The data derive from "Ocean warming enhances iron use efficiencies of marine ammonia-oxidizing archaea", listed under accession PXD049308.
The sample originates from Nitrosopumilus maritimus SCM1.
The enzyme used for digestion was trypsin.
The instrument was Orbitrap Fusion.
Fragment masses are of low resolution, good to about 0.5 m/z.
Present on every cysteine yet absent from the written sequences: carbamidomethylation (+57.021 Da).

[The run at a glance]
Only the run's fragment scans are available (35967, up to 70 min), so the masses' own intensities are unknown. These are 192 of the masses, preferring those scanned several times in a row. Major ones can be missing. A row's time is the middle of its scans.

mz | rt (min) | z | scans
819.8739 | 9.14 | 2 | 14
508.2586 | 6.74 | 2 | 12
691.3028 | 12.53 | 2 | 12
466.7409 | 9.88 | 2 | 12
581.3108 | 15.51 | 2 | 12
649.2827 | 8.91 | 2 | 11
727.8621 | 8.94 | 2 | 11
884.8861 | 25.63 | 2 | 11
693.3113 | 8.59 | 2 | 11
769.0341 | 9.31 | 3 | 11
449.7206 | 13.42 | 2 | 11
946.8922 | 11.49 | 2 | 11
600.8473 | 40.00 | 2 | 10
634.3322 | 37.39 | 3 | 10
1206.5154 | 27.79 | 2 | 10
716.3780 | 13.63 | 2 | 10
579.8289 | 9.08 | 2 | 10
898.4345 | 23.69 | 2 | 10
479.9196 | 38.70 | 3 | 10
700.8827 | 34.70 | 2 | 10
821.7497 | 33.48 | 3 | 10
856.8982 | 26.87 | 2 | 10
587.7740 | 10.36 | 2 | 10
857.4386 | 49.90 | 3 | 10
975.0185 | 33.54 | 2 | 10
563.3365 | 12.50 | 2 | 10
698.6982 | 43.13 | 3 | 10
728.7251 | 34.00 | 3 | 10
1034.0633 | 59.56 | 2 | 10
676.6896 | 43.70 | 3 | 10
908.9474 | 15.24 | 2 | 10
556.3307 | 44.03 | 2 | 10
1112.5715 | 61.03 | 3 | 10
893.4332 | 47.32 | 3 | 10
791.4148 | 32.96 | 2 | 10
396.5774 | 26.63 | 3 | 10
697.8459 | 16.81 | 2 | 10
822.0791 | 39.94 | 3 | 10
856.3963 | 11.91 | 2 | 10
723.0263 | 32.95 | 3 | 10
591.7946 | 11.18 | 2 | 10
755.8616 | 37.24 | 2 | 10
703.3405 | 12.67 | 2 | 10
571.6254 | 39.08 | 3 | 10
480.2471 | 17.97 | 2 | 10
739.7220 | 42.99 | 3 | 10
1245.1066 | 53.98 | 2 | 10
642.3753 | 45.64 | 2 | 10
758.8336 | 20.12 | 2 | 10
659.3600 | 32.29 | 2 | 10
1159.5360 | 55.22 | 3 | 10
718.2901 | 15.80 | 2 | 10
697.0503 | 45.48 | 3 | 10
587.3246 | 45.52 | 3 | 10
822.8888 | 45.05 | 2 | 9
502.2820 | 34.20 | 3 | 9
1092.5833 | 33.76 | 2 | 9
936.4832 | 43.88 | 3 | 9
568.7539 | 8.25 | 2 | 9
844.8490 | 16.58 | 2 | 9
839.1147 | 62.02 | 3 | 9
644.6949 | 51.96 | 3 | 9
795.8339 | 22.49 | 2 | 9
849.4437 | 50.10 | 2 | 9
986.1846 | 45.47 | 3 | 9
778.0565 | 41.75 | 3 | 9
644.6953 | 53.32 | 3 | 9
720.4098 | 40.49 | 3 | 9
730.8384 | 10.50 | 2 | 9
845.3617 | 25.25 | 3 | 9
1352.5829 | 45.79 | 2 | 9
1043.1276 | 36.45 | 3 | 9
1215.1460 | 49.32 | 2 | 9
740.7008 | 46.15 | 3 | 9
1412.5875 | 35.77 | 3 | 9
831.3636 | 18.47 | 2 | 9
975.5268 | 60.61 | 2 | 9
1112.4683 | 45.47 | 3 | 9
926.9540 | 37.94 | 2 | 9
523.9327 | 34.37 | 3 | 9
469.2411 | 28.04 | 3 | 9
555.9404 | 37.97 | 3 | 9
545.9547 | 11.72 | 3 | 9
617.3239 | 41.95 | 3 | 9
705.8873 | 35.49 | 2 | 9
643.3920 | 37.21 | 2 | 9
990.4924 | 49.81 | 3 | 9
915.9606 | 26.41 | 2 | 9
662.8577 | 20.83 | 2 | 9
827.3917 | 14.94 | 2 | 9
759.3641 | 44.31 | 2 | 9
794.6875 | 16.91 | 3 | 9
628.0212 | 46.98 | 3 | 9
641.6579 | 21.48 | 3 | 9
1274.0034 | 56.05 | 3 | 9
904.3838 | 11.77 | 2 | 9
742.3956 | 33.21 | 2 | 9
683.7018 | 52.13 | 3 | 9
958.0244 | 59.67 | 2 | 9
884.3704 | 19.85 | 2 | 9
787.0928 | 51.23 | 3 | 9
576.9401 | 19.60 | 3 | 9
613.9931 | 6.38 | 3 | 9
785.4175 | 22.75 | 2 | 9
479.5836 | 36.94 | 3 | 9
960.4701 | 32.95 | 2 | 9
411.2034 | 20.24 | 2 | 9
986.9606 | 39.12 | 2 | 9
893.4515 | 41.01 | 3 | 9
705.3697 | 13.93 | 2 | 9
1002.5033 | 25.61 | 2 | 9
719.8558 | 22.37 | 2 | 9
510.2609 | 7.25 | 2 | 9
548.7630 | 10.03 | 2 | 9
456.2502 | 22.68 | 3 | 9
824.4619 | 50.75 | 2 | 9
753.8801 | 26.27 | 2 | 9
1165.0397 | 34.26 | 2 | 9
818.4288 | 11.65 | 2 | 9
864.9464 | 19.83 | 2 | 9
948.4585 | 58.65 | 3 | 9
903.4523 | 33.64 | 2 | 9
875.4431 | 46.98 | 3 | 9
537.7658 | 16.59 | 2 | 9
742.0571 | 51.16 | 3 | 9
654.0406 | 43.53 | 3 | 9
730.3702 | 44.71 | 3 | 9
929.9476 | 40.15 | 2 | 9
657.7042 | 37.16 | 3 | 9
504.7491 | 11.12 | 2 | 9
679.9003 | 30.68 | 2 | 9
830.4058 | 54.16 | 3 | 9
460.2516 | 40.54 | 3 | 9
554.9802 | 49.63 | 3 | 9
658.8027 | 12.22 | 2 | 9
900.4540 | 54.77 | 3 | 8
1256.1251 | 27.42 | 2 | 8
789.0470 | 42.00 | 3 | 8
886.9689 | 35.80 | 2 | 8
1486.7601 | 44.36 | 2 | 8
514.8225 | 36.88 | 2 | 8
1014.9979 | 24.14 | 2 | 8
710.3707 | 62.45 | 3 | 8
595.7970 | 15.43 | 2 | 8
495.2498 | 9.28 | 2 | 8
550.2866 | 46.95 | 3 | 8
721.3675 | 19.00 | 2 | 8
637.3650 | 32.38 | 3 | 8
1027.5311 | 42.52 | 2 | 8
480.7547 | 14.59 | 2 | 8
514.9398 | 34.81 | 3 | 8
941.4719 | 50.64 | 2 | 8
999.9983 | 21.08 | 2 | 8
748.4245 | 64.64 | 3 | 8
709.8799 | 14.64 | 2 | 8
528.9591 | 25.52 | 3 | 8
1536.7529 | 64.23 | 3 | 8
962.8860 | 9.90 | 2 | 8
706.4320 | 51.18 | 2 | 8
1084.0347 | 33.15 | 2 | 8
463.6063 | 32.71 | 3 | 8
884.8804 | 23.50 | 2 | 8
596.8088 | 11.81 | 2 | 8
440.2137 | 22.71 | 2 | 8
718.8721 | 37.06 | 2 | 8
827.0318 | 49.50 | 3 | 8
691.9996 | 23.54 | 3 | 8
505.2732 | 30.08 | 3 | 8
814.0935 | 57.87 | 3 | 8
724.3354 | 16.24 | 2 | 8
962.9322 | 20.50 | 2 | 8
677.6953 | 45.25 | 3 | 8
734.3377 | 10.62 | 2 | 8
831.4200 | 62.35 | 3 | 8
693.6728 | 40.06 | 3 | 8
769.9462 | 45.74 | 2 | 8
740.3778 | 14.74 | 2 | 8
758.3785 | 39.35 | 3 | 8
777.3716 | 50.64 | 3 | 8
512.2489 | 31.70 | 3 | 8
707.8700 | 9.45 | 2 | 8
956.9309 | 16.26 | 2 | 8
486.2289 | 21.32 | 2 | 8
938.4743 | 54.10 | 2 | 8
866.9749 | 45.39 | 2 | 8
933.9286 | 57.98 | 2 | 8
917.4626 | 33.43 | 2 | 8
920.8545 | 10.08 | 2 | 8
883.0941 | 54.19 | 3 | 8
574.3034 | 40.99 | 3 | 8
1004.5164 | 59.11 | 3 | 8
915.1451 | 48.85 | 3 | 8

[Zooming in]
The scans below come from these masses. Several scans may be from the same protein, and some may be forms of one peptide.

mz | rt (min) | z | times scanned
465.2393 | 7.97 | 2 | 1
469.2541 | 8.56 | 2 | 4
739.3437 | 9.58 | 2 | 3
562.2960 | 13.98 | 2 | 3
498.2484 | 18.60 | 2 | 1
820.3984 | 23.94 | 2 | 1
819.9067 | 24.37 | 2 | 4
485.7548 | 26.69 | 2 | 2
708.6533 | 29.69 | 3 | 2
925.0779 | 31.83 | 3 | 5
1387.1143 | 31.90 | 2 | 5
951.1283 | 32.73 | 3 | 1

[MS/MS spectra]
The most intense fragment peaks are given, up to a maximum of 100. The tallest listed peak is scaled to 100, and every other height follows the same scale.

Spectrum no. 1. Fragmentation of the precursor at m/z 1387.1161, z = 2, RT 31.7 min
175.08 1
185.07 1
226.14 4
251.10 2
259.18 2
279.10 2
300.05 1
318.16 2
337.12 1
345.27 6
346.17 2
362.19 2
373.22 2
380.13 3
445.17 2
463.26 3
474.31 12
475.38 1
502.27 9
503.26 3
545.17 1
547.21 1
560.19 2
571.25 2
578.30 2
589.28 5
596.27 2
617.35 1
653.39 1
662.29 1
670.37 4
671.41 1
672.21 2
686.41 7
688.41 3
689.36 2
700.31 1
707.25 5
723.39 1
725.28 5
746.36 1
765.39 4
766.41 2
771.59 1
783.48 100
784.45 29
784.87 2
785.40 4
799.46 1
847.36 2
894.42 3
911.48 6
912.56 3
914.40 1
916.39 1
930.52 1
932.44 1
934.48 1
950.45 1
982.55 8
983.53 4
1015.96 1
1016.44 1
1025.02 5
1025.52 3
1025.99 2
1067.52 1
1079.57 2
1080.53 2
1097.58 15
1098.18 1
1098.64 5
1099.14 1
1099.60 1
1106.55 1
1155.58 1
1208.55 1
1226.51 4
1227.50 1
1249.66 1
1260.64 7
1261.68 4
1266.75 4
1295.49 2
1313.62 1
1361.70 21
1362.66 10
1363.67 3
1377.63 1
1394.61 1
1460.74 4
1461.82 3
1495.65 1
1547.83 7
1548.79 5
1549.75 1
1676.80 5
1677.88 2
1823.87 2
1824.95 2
Identified fragments: 783.48 = y7, 784.45 = y7 isotope, 1361.70 = y12, 1097.58 = y10 or b9, 474.31 = y4, 1362.66 = y12 isotope, 982.55 = y9, 1547.83 = y14, 1260.64 = y11, 686.41 = y6, 345.27 = y3, 911.48 = y8, 589.28 = y5, 1025.02 = y18²⁺, 725.28 = b6, 1548.79 = y14 isotope, 707.25 = b6-H2O, 1261.68 = y11 isotope, 983.53 = y9 isotope, 1226.51 = b10, 1460.74 = y13, 1461.82 = y13 isotope, 463.26 = b4-H2O, 380.13 = b3, 894.42 = y8-NH3, 1823.87 = y16, 596.27 = b5, 571.25 = y5-H2O, 1824.95 = y16 isotope, 1227.50 = b10 isotope, 475.38 = y4 isotope
Call: DYTTDEPQFESVTYDAQPPDEGLR
Confidence in the match: firm
Source protein: Sulfurtransferase (Nmar_0441, A9A5D8)

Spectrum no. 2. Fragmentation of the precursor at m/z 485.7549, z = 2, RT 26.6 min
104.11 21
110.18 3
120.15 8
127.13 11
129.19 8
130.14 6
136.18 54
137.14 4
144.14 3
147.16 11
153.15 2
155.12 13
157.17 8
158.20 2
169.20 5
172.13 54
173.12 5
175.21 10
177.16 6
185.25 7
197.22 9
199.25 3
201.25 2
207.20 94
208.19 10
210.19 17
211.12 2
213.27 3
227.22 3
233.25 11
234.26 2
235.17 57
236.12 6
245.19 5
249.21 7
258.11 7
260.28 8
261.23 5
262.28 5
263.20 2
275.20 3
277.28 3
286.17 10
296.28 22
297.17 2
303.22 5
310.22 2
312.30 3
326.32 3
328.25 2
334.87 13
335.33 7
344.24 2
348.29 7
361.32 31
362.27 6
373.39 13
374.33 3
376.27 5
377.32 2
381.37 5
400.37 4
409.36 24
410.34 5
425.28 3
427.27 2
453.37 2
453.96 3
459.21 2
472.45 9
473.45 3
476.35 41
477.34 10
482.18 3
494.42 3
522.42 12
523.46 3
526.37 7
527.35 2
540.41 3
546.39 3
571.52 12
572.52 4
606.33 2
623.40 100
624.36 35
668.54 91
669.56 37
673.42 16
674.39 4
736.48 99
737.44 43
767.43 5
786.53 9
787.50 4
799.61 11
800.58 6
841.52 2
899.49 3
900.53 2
Identified fragments: 623.40 = y5, 736.48 = y6, 207.20 = a2, 235.17 = b2, 136.18 = imm. Y, 737.44 = y6 isotope, 476.35 = y4, 624.36 = y5 isotope, 361.32 = y3, 175.21 = y1, 120.15 = imm. F, 157.17 = y1-H2O, 348.29 = b3, 362.27 = y3 isotope, 245.19 = y2-NH3, 899.49 = y7, 900.53 = y7 isotope, 344.24 = y3-NH3, 606.33 = y5-NH3
Call: AYLFDVSR
Confidence in the match: firm
Source protein: Sulfurtransferase (Nmar_0441, A9A5D8)

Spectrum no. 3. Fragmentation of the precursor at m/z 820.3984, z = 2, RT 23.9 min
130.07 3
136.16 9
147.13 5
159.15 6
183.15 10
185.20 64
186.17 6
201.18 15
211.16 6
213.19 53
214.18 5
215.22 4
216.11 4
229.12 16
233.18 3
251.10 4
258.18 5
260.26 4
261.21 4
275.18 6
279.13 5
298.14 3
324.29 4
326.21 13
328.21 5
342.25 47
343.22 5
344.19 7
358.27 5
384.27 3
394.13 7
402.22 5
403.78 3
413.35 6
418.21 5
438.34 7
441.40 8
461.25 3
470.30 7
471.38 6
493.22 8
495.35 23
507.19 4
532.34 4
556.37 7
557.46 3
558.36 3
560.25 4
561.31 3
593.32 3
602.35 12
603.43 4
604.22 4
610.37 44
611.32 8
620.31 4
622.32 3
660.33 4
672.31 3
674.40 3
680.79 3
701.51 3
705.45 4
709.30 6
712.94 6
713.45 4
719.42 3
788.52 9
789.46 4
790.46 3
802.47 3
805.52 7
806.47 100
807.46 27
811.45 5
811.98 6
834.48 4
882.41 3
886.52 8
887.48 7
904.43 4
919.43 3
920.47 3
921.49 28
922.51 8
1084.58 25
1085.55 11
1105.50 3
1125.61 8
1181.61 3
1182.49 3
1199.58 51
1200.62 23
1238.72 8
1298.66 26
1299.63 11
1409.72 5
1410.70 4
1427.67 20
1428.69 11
Identified fragments: 806.47 = y7, 185.20 = a2, 213.19 = b2, 1199.58 = y10, 342.25 = b3, 610.37 = y5, 921.49 = y8, 807.46 = y7 isotope, 1298.66 = y11, 1084.58 = y9, 495.35 = y4, 1200.62 = y10 isotope, 1427.67 = y12, 1085.55 = y9 isotope, 1299.63 = y11 isotope, 1428.69 = y12 isotope, 136.16 = imm. Y, 611.32 = y5 isotope, 922.51 = y8 isotope, 441.40 = b4, 438.34 = y3, 556.37 = b5, 275.18 = y2, 413.35 = a4, 1409.72 = y12-H2O, 147.13 = y1, 258.18 = y2-NH3, 834.48 = b7, 324.29 = b3-H2O, 904.43 = y8-NH3, 403.78 = y7²⁺, 557.46 = b5 isotope, 593.32 = y5-NH3, 461.25 = y8²⁺, 719.42 = b6, 1181.61 = y10-H2O
Call: LVEVDYDPVN(deam)GYQK
Confidence in the match: firm
Source protein: Sulfurtransferase (Nmar_0441, A9A5D8)

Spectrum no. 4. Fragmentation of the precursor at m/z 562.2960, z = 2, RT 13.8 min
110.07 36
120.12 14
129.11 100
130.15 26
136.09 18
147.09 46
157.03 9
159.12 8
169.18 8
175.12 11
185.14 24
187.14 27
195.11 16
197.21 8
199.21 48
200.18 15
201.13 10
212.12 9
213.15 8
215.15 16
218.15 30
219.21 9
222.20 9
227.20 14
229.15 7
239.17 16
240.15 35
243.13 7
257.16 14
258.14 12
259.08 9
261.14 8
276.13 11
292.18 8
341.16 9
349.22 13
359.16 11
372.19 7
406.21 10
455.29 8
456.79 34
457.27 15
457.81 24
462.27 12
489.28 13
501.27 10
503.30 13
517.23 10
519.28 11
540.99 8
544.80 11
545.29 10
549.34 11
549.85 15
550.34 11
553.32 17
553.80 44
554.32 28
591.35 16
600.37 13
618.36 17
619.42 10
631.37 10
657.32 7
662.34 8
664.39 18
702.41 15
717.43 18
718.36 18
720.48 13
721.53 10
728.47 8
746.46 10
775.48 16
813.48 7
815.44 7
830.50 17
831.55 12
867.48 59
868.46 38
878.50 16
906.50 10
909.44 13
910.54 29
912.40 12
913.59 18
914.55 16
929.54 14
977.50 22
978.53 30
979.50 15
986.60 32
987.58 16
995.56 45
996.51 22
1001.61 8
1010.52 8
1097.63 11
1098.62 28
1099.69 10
Identified fragments: 129.11 = y1-H2O, 867.48 = y7, 147.09 = y1, 995.56 = y8, 868.46 = y7 isotope, 240.15 = b2-NH3, 218.15 = y2, 977.50 = b8, 996.51 = y8 isotope, 553.32 = prec-H2O²⁺, 591.35 = y5, 775.48 = b6, 239.17 = b2-H2O, 702.41 = y6-H2O, 120.12 = imm. F, 257.16 = b2, 349.22 = y3, 720.48 = y6, 462.27 = y4, 906.50 = b7, 662.34 = b5, 229.15 = a2
Call: KQFEELMAK
Confidence in the match: firm
Source protein: Sulfurtransferase (Nmar_0441, A9A5D8)

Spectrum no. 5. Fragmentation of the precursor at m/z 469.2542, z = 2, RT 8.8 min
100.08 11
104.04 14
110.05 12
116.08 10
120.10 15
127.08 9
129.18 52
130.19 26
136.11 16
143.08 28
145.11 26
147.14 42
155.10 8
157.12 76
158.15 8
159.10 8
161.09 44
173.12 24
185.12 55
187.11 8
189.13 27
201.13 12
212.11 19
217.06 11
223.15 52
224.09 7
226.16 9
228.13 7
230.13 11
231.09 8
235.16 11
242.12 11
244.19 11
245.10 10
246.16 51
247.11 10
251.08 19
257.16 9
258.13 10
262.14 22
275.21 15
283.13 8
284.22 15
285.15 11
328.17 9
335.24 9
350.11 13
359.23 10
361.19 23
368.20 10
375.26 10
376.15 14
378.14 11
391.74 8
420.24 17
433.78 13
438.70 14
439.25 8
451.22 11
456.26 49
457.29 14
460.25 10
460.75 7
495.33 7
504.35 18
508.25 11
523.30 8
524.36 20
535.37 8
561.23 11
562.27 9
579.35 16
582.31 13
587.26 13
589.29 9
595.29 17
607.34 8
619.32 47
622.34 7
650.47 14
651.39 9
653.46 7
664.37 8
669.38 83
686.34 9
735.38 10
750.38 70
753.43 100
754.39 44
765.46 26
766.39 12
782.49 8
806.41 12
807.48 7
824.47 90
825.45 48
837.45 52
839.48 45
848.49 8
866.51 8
Identified fragments: 753.43 = y7, 824.47 = y8, 157.12 = a2, 185.12 = b2, 129.18 = y1-H2O, 246.16 = y2, 825.45 = y8 isotope, 754.39 = y7 isotope, 147.14 = y1, 361.19 = y3, 524.36 = y4, 595.29 = y5, 136.11 = imm. Y, 806.41 = y8-H2O, 242.12 = b3, 735.38 = y7-H2O, 460.25 = prec-H2O²⁺, 664.37 = a7, 228.13 = y2-H2O
Call: IAGTAYDVK
Confidence in the match: firm
Source protein: Large ribosomal subunit protein eL43 (rpl37ae, A9A5D1)

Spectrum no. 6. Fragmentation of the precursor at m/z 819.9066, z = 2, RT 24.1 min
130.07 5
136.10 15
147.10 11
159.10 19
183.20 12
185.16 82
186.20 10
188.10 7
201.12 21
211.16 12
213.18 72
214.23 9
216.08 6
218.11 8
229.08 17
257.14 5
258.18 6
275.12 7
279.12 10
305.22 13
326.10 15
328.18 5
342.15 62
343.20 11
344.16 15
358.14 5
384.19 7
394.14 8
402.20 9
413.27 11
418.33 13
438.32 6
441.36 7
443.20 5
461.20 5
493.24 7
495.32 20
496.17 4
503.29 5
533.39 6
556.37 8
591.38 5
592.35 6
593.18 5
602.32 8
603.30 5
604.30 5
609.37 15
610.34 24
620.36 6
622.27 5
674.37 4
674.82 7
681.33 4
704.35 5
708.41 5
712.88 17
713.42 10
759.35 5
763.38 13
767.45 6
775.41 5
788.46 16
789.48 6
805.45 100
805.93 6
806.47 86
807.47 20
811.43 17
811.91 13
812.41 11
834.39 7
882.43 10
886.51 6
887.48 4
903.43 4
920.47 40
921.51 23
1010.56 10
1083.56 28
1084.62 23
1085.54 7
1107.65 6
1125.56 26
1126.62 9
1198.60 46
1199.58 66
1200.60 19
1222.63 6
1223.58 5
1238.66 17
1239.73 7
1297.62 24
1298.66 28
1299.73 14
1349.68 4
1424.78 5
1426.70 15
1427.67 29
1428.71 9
Compared with scan 3, the neutral mass is about 0.98 Da lighter. The peaks in common include that scan's b3, b4, b5, b7, y1, y2, y3 and y4.
Identified fragments: 805.45 = y7, 185.16 = a2, 213.18 = b2, 342.15 = b3, 1198.60 = y10, 920.47 = y8, 1083.56 = y9, 1297.62 = y11, 1084.62 = y9 isotope, 921.51 = y8 isotope, 495.32 = y4, 788.46 = y7-NH3, 136.10 = imm. Y, 609.37 = y5, 1426.70 = y12, 763.38 = y13²⁺, 413.27 = a4, 147.10 = y1, 556.37 = b5, 441.36 = b4, 275.12 = y2, 834.39 = b7, 258.18 = y2-NH3, 438.32 = y3, 592.35 = y5-NH3, 789.48 = y7-NH3 isotope, 708.41 = y6, 257.14 = y2-H2O, 130.07 = y1-NH3, 496.17 = y4 isotope
Call: LVEVDYDPVNGYQK
Confidence in the match: firm
Source protein: Sulfurtransferase (Nmar_0441, A9A5D8)

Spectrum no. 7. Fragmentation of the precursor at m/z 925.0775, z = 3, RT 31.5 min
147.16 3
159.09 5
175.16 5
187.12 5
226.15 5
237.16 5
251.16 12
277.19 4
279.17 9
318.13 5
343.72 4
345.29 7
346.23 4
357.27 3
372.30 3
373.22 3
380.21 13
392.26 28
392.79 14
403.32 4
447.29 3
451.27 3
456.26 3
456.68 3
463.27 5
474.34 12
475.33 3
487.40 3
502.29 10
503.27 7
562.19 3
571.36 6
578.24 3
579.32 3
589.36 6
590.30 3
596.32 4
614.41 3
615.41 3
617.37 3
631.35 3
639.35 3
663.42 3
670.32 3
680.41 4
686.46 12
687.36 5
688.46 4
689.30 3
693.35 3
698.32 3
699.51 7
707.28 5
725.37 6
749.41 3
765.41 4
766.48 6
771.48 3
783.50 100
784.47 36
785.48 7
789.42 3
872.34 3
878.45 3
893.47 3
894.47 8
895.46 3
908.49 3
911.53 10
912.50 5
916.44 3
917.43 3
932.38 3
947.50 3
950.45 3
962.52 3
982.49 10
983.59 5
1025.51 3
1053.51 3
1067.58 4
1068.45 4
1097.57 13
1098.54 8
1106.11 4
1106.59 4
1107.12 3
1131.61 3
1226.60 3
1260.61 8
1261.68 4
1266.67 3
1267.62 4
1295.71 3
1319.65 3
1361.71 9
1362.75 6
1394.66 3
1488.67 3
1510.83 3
The same neutral mass as scan 1, in a different charge state and at about the same time. Shared peaks include that scan's y4, y5, y6, y7, y8, y9, y11 and y12.
Identified fragments: 783.50 = y7, 784.47 = y7 isotope, 392.26 = y7²⁺, 1097.57 = y10, 380.21 = b3, 686.46 = y6, 474.34 = y4, 251.16 = a2, 982.49 = y9, 911.53 = y8, 1361.71 = y12, 279.17 = b2, 894.47 = y8-NH3, 1260.61 = y11, 1098.54 = y10 isotope, 345.29 = y3, 571.36 = y5-H2O, 589.36 = y5, 725.37 = b6, 1362.75 = y12 isotope, 766.48 = y7-NH3, 175.16 = y1, 687.36 = y6 isotope, 983.59 = y9 isotope, 463.27 = b4-H2O, 596.32 = b5, 1261.68 = y11 isotope, 1226.60 = b10, 895.46 = y8-NH3 isotope, 475.33 = y4 isotope, 950.45 = b8, 578.24 = b5-H2O, 893.47 = y8-H2O, 1394.66 = b12-H2O, 590.30 = y5 isotope
Call: DYTTDEPQFESVTYDAQPPDEGLR
Confidence in the match: firm
Source protein: Sulfurtransferase (Nmar_0441, A9A5D8)

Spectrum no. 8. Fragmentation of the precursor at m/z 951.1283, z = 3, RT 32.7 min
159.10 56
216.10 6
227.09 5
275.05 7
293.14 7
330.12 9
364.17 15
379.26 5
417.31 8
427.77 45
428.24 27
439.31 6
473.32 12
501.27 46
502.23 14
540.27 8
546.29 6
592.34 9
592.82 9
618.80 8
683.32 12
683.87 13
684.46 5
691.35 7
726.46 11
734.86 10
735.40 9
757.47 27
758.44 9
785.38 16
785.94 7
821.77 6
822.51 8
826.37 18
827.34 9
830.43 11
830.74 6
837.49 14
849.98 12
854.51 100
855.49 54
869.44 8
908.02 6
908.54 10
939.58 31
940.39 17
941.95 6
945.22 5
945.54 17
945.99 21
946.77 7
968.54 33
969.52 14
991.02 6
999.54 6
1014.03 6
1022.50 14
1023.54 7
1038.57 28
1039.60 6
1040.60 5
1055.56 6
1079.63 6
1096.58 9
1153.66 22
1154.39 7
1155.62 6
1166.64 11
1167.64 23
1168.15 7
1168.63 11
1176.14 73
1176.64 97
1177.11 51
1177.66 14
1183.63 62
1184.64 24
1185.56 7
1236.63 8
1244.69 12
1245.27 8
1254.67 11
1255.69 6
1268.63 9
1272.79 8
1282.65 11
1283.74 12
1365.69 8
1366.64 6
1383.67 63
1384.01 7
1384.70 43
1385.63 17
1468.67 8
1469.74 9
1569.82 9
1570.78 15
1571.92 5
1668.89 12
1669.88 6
Identified fragments: 854.51 = y7, 1176.14 = y20²⁺, 1383.67 = b12, 1183.63 = y10, 159.10 = imm. W, 855.49 = y7 isotope, 501.27 = b4, 427.77 = y7²⁺, 968.54 = y8, 939.58 = b8, 1038.57 = b9, 757.47 = y6, 1184.64 = y10 isotope, 1153.66 = b10 or b20²⁺, 826.37 = b7, 940.39 = b8 isotope, 945.54 = prec-H2O³⁺, 785.38 = b13²⁺, 364.17 = b3, 969.52 = y8 isotope, 837.49 = y7-NH3, 502.23 = b4 isotope, 1244.69 = y21²⁺, 849.98 = y14²⁺, 683.32 = b12-H2O²⁺, 1668.89 = b14, 1166.64 = y10-NH3, 1282.65 = y11, 1254.67 = b11, 830.43 = y21³⁺, 908.54 = y23³⁺, 734.86 = y12²⁺, 1569.82 = b13, 827.34 = b7 isotope, 592.34 = y10²⁺, 758.44 = y6 isotope, 1096.58 = y9, 1236.63 = b11-H2O, 869.44 = b15-H2O²⁺, 417.31 = y3, 1365.69 = b12-H2O, 1468.67 = y12, 293.14 = b2, 1669.88 = b14 isotope, 1079.63 = y9-NH3, 1039.60 = b9 isotope, 546.29 = y4, 1366.64 = b12-H2O isotope, 999.54 = b17²⁺, 1255.69 = b11 isotope, 379.26 = y6²⁺
Call: (ac)-SYAHPEVLVDTEWVSQNPPNENRK
Confidence in the match: firm
Source protein: Sulfurtransferase (Nmar_0441, A9A5D8)

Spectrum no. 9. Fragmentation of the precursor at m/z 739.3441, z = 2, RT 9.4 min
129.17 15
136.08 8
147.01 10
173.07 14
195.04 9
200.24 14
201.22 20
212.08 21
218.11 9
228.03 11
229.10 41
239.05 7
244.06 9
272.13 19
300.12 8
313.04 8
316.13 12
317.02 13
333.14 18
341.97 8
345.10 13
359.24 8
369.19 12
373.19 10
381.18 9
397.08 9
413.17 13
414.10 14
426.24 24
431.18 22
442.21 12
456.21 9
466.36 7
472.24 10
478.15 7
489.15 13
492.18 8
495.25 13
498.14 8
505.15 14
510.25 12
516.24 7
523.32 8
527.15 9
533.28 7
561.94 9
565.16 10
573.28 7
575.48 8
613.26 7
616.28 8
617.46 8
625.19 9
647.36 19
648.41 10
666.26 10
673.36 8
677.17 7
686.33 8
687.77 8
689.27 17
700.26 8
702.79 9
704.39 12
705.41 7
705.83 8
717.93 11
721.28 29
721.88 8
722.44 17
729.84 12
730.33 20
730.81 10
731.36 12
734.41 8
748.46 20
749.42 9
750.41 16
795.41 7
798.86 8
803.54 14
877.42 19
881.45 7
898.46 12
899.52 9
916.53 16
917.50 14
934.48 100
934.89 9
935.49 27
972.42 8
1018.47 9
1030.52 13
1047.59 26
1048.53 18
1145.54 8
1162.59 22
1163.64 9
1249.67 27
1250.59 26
Identified fragments: 934.48 = y9, 229.10 = b2, 1249.67 = y12, 1250.59 = y12 isotope, 1047.59 = y10, 1162.59 = y11, 431.18 = b4, 212.08 = b2-NH3, 748.46 = y7, 647.36 = y6, 877.42 = y8, 1048.53 = y10 isotope, 333.14 = y3, 129.17 = y1-H2O, 414.10 = b4-NH3, 1030.52 = y10-NH3, 413.17 = b4-H2O, 316.13 = b3, 648.41 = y6 isotope, 147.01 = y1, 749.42 = y7 isotope, 527.15 = b5-NH3, 1163.64 = y11 isotope, 218.11 = y2, 673.36 = y13-H2O²⁺, 573.28 = a6, 533.28 = y5
Call: NNSDLGETNSLDAK
Confidence in the match: firm
Source protein: DSBA oxidoreductase (Nmar_1670, A9A1Q1)

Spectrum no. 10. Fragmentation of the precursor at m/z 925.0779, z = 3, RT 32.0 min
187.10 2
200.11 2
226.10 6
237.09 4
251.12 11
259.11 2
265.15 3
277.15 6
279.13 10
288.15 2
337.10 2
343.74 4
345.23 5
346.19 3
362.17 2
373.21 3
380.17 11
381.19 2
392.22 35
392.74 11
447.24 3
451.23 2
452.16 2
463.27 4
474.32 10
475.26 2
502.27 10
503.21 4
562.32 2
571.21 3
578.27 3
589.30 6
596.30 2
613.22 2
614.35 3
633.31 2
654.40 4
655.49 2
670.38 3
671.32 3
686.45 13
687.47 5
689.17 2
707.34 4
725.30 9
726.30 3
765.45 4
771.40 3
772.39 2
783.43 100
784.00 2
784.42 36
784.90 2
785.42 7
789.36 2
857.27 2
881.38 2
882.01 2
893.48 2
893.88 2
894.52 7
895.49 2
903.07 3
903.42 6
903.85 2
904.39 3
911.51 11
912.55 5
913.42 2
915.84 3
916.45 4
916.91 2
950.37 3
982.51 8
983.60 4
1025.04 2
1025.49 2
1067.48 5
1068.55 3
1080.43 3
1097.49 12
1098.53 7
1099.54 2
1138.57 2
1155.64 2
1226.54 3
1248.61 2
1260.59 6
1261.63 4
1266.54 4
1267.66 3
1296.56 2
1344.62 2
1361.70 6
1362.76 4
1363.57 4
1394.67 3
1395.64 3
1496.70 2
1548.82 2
The same precursor as scan 7 and at about the same time. Recurring here: scan 7's y5, y6, y7, y7²⁺, y8, y9, y11 and y12.
Identified fragments: 783.43 = y7, 392.22 = y7²⁺, 686.45 = y6, 1097.49 = b9 or y10, 380.17 = b3, 251.12 = a2, 911.51 = y8, 474.32 = y4, 279.13 = b2, 725.30 = b6, 982.51 = y9, 1260.59 = y11, 589.30 = y5, 1361.70 = y12, 345.23 = y3, 687.47 = y6 isotope, 463.27 = b4-H2O, 1362.76 = y12 isotope, 343.74 = y6²⁺, 983.60 = y9 isotope, 1261.63 = y11 isotope, 578.27 = b5-H2O, 950.37 = b8, 1226.54 = b10, 726.30 = b6 isotope, 475.26 = y4 isotope, 1025.04 = y18²⁺, 381.19 = b3 isotope
Call: DYTTDEPQFESVTYDAQPPDEGLR
Confidence in the match: firm
Source protein: Sulfurtransferase (Nmar_0441, A9A5D8)

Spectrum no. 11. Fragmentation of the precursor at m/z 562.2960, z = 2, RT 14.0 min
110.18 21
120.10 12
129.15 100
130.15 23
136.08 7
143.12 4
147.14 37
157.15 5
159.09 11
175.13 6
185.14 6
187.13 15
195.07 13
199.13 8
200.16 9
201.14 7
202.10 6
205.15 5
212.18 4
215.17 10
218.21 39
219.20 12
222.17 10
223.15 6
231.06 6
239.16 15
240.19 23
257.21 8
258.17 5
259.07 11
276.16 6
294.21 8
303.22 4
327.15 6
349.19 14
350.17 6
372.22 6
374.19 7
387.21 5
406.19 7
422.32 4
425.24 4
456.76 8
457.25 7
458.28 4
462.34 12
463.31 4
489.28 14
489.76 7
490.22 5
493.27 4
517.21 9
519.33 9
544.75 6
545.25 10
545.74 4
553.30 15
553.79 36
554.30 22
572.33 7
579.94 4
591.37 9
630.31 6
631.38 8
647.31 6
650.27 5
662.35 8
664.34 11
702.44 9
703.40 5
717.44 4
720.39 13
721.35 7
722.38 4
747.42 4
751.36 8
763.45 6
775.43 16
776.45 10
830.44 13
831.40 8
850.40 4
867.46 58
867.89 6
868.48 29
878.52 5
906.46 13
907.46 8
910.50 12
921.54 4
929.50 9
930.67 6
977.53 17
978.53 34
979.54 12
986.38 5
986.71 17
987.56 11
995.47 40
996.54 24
Same precursor as scan 4 and at about the same time. Shared peaks include that scan's y1, y2, y3, y4, y5, y6, y7 and y8.
Identified fragments: 129.15 = y1-H2O, 867.46 = y7, 995.47 = y8, 218.21 = y2, 147.14 = y1, 553.79 = prec-H2O²⁺, 978.53 = y8-NH3, 996.54 = y8 isotope, 240.19 = b2-NH3, 977.53 = b8, 775.43 = b6, 239.16 = b2-H2O, 489.28 = b8²⁺ or y8-H2O²⁺, 349.19 = y3, 906.46 = b7, 720.39 = y6, 120.10 = imm. F, 979.54 = y8-NH3 isotope, 462.34 = y4, 776.45 = b6 isotope, 591.37 = y5, 200.16 = y2-H2O, 257.21 = b2, 907.46 = b7 isotope, 662.35 = b5, 721.35 = y6 isotope, 878.52 = a7, 387.21 = b3-NH3, 850.40 = y7-NH3, 747.42 = a6, 463.31 = y4 isotope
Call: KQFEELMAK
Confidence in the match: firm
Source protein: Sulfurtransferase (Nmar_0441, A9A5D8)

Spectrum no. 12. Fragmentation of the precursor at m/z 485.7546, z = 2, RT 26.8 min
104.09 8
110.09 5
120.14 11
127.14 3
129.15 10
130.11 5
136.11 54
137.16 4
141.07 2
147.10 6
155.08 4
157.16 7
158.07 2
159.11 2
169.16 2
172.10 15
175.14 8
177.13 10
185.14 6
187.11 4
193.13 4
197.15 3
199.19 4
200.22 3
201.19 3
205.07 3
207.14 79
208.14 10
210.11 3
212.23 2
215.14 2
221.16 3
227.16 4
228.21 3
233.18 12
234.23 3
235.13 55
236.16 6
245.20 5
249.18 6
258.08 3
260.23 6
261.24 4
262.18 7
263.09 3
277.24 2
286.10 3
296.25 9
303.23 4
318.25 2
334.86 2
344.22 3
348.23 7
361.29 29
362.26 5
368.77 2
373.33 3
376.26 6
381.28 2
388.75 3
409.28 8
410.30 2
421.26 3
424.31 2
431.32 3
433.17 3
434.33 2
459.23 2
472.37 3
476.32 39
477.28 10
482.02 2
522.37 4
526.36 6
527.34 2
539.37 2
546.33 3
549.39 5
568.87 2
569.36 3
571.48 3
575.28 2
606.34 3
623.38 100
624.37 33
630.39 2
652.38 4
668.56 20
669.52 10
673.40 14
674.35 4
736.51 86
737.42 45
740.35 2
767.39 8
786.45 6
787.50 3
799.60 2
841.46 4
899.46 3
The same precursor as scan 2 and at about the same time. Recurring here: scan 2's b2, b3, y1, y3, y4, y5, y6 and y7.
Identified fragments: 623.38 = y5, 736.51 = y6, 207.14 = a2, 235.13 = b2, 136.11 = imm. Y, 737.42 = y6 isotope, 476.32 = y4, 624.37 = y5 isotope, 361.29 = y3, 120.14 = imm. F, 175.14 = y1, 348.23 = b3, 262.18 = y2, 157.16 = y1-H2O, 245.20 = y2-NH3, 362.26 = y3 isotope, 344.22 = y3-NH3, 899.46 = y7, 606.34 = y5-NH3, 459.23 = y4-NH3
Call: AYLFDVSR
Confidence in the match: firm
Source protein: Sulfurtransferase (Nmar_0441, A9A5D8)

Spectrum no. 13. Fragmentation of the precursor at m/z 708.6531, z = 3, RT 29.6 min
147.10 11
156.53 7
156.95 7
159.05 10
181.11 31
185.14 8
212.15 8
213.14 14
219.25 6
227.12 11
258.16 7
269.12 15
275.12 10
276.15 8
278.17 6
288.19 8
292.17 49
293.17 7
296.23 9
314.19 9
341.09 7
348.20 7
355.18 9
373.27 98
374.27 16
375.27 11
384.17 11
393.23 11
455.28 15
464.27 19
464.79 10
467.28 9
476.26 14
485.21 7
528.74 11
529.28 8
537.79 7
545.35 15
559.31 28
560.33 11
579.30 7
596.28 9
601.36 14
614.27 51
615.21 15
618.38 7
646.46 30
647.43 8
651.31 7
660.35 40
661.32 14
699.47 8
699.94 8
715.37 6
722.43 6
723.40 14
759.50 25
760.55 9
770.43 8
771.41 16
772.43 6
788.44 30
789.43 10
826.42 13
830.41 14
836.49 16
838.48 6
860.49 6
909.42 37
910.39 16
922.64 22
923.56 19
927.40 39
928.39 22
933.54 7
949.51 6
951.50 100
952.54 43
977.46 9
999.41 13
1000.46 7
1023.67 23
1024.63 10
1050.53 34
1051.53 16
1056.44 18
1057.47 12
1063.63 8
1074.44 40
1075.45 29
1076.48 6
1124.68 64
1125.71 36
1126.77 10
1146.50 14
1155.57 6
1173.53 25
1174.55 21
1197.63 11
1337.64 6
Identified fragments: 951.50 = y7, 373.27 = y3, 614.27 = b5, 952.54 = y7 isotope, 660.35 = y5, 1074.44 = b9, 927.40 = b8, 909.42 = b8-H2O, 1050.53 = y8, 788.44 = y6, 1075.45 = b9 isotope, 559.31 = y4, 1173.53 = b10, 1174.55 = b10 isotope, 464.27 = b8²⁺, 1056.44 = b9-H2O, 910.39 = b8-H2O isotope, 374.27 = y3 isotope, 1051.53 = y8 isotope, 771.41 = y6-NH3, 615.21 = b5 isotope, 269.12 = b2, 455.28 = b8-H2O²⁺, 476.26 = y7²⁺, 661.32 = y5 isotope, 826.42 = b7, 1057.47 = b9-H2O isotope, 147.10 = y1, 560.33 = y4 isotope, 1197.63 = y9, 528.74 = b9-H2O²⁺, 384.17 = b3, 159.05 = imm. W, 789.43 = y6 isotope, 596.28 = b5-H2O, 276.15 = y2, 770.43 = y6-H2O, 485.21 = b4, 537.79 = b9²⁺, 933.54 = y7-H2O, 258.16 = y2-H2O, 1155.57 = b10-H2O, 772.43 = y6-NH3 isotope
Call: MHDTEPDTFVYQTWPEK
Confidence in the match: firm
Source protein: Uncharacterized protein (Nmar_1042, A9A3K6)

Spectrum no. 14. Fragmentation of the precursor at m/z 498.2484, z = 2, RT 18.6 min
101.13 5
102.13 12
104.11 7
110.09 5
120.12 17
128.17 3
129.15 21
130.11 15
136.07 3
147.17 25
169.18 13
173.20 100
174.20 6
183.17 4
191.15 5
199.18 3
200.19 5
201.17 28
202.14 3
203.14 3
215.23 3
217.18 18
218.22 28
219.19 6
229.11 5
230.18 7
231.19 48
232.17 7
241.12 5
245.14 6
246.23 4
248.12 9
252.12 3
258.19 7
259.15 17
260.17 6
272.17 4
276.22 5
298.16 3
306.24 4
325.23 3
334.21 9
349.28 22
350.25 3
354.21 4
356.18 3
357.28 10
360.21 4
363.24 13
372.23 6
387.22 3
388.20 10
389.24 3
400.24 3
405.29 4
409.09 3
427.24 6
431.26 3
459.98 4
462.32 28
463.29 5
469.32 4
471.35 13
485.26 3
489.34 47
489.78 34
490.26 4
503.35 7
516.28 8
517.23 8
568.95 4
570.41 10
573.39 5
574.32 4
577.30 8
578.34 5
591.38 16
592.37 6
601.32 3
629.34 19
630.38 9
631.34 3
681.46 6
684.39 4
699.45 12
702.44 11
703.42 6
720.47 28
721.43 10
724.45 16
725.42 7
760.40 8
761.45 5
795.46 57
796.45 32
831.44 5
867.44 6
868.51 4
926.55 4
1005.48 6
Against scan 4, this peptide measures about 128.10 Da lighter. The peaks in common include scan 4's y1, y2, y3, y4, y5, y6 and y7.
Identified fragments: 489.34 = prec-H2O²⁺, 218.22 = y2, 462.32 = y4, 201.17 = y2-NH3, 720.47 = y6, 147.17 = y1, 349.28 = y3, 129.15 = y1-H2O, 629.34 = b5-H2O, 259.15 = b2-NH3, 120.12 = imm. F, 591.38 = y5, 702.44 = y6-H2O, 388.20 = b3-NH3, 721.43 = y6 isotope, 248.12 = a2, 760.40 = b6-H2O, 517.23 = b4-NH3, 516.28 = b4-H2O, 104.11 = imm. M, 258.19 = b2-H2O, 592.37 = y5 isotope, 867.44 = y7, 101.13 = a1, 573.39 = y5-H2O, 463.29 = y4 isotope, 276.22 = b2, 831.44 = b7-H2O, 200.19 = y2-H2O, 405.29 = b3, 350.25 = y3 isotope, 387.22 = b3-H2O, 389.24 = b3-NH3 isotope
Call: QFEELMAK
Confidence in the match: firm
Source protein: Sulfurtransferase (Nmar_0441, A9A5D8)

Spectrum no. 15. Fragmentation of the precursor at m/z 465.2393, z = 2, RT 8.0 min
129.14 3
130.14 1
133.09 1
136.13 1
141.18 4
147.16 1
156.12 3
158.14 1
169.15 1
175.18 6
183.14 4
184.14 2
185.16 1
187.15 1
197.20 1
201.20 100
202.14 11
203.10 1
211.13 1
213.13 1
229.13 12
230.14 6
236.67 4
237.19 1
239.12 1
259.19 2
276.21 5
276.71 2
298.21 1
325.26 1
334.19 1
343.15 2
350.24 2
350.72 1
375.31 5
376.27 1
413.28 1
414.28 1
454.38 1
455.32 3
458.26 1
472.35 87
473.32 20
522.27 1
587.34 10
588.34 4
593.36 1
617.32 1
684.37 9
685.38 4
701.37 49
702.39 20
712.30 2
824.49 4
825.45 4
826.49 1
Identified fragments: 201.20 = a2, 472.35 = y4, 701.37 = y6, 702.39 = y6 isotope, 473.32 = y4 isotope, 229.13 = b2, 587.34 = y5, 684.37 = y6-NH3, 175.18 = y1, 276.21 = y2, 375.31 = y3, 236.67 = y4²⁺, 588.34 = y5 isotope, 685.38 = y6-NH3 isotope, 455.32 = y4-NH3, 343.15 = b3, 259.19 = y2-NH3, 376.27 = y3 isotope
Call: DINDPVTR
Confidence in the match: firm
Source protein: Sulfurtransferase (Nmar_0441, A9A5D8)

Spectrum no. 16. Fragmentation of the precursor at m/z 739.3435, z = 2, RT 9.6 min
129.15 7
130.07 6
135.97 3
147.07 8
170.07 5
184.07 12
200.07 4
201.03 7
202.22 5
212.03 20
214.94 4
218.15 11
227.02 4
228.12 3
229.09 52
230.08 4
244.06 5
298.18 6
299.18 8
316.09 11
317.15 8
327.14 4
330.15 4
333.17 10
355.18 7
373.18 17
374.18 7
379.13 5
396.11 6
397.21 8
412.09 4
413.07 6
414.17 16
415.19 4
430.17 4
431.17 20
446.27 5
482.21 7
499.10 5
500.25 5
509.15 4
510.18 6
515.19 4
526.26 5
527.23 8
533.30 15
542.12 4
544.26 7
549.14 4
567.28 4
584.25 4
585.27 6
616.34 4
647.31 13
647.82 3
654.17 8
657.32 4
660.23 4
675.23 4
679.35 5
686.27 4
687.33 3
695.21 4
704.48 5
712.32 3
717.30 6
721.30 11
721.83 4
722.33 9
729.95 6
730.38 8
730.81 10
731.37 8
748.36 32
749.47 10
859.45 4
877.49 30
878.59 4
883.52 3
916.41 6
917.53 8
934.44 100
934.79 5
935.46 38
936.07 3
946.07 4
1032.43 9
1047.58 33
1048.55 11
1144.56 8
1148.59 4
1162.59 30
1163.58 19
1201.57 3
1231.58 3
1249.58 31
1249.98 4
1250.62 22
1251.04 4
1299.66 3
Same precursor as scan 9 and at about the same time. Shared peaks include scan 9's y5, y6, y7, y8, y9, y10, y11 and y12.
Identified fragments: 934.44 = y9, 229.09 = b2, 1047.58 = y10, 748.36 = y7, 1249.58 = y12, 877.49 = y8, 1162.59 = y11, 212.03 = b2-NH3, 431.17 = b4, 1163.58 = y11 isotope, 414.17 = b4-NH3, 533.30 = y5, 647.31 = y6, 218.15 = y2, 1048.55 = y10 isotope, 316.09 = b3, 333.17 = y3, 749.47 = y7 isotope, 1032.43 = b10, 299.18 = b3-NH3, 1144.56 = y11-H2O, 147.07 = y1, 527.23 = b5-NH3, 544.26 = b5, 129.15 = y1-H2O, 298.18 = b3-H2O, 916.41 = y9-H2O, 413.07 = b4-H2O, 446.27 = y4, 526.26 = b5-H2O, 878.59 = y8 isotope, 415.19 = b4-NH3 isotope, 584.25 = b6-NH3, 859.45 = y8-H2O, 1231.58 = y12-H2O, 712.32 = b7-H2O
Call: NNSDLGETNSLDAK
Confidence in the match: firm
Source protein: DSBA oxidoreductase (Nmar_1670, A9A1Q1)

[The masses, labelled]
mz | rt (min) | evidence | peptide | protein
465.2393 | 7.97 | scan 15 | DINDPVTR | Sulfurtransferase (A9A5D8)
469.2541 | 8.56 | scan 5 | IAGTAYDVK | rpl37ae
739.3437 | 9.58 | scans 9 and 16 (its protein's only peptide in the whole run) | NNSDLGETNSLDAK | DSBA oxidoreductase (A9A1Q1) (rests on one peptide)
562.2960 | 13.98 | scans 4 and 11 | KQFEELMAK | Sulfurtransferase (A9A5D8)
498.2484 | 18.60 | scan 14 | QFEELMAK | Sulfurtransferase (A9A5D8)
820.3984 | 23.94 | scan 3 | LVEVDYDPVN(deam)GYQK | Sulfurtransferase (A9A5D8)
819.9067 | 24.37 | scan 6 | LVEVDYDPVNGYQK | Sulfurtransferase (A9A5D8)
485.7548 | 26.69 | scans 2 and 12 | AYLFDVSR | Sulfurtransferase (A9A5D8)
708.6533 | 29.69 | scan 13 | MHDTEPDTFVYQTWPEK | Uncharacterized protein (A9A3K6)
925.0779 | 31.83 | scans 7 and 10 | DYTTDEPQFESVTYDAQPPDEGLR | Sulfurtransferase (A9A5D8)
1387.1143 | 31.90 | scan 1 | DYTTDEPQFESVTYDAQPPDEGLR | Sulfurtransferase (A9A5D8)
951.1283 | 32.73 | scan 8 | (ac)-SYAHPEVLVDTEWVSQNPPNENRK | Sulfurtransferase (A9A5D8)

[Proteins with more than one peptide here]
- Scans 1, 2, 3, 4, 6, 7, 8, 10, 11, 12, 14 and 15: 7 peptides of Sulfurtransferase (Nmar_0441, A9A5D8). These scans cover residues 2-39, 53-60, 66-74 and 125-156 of its 281 residues.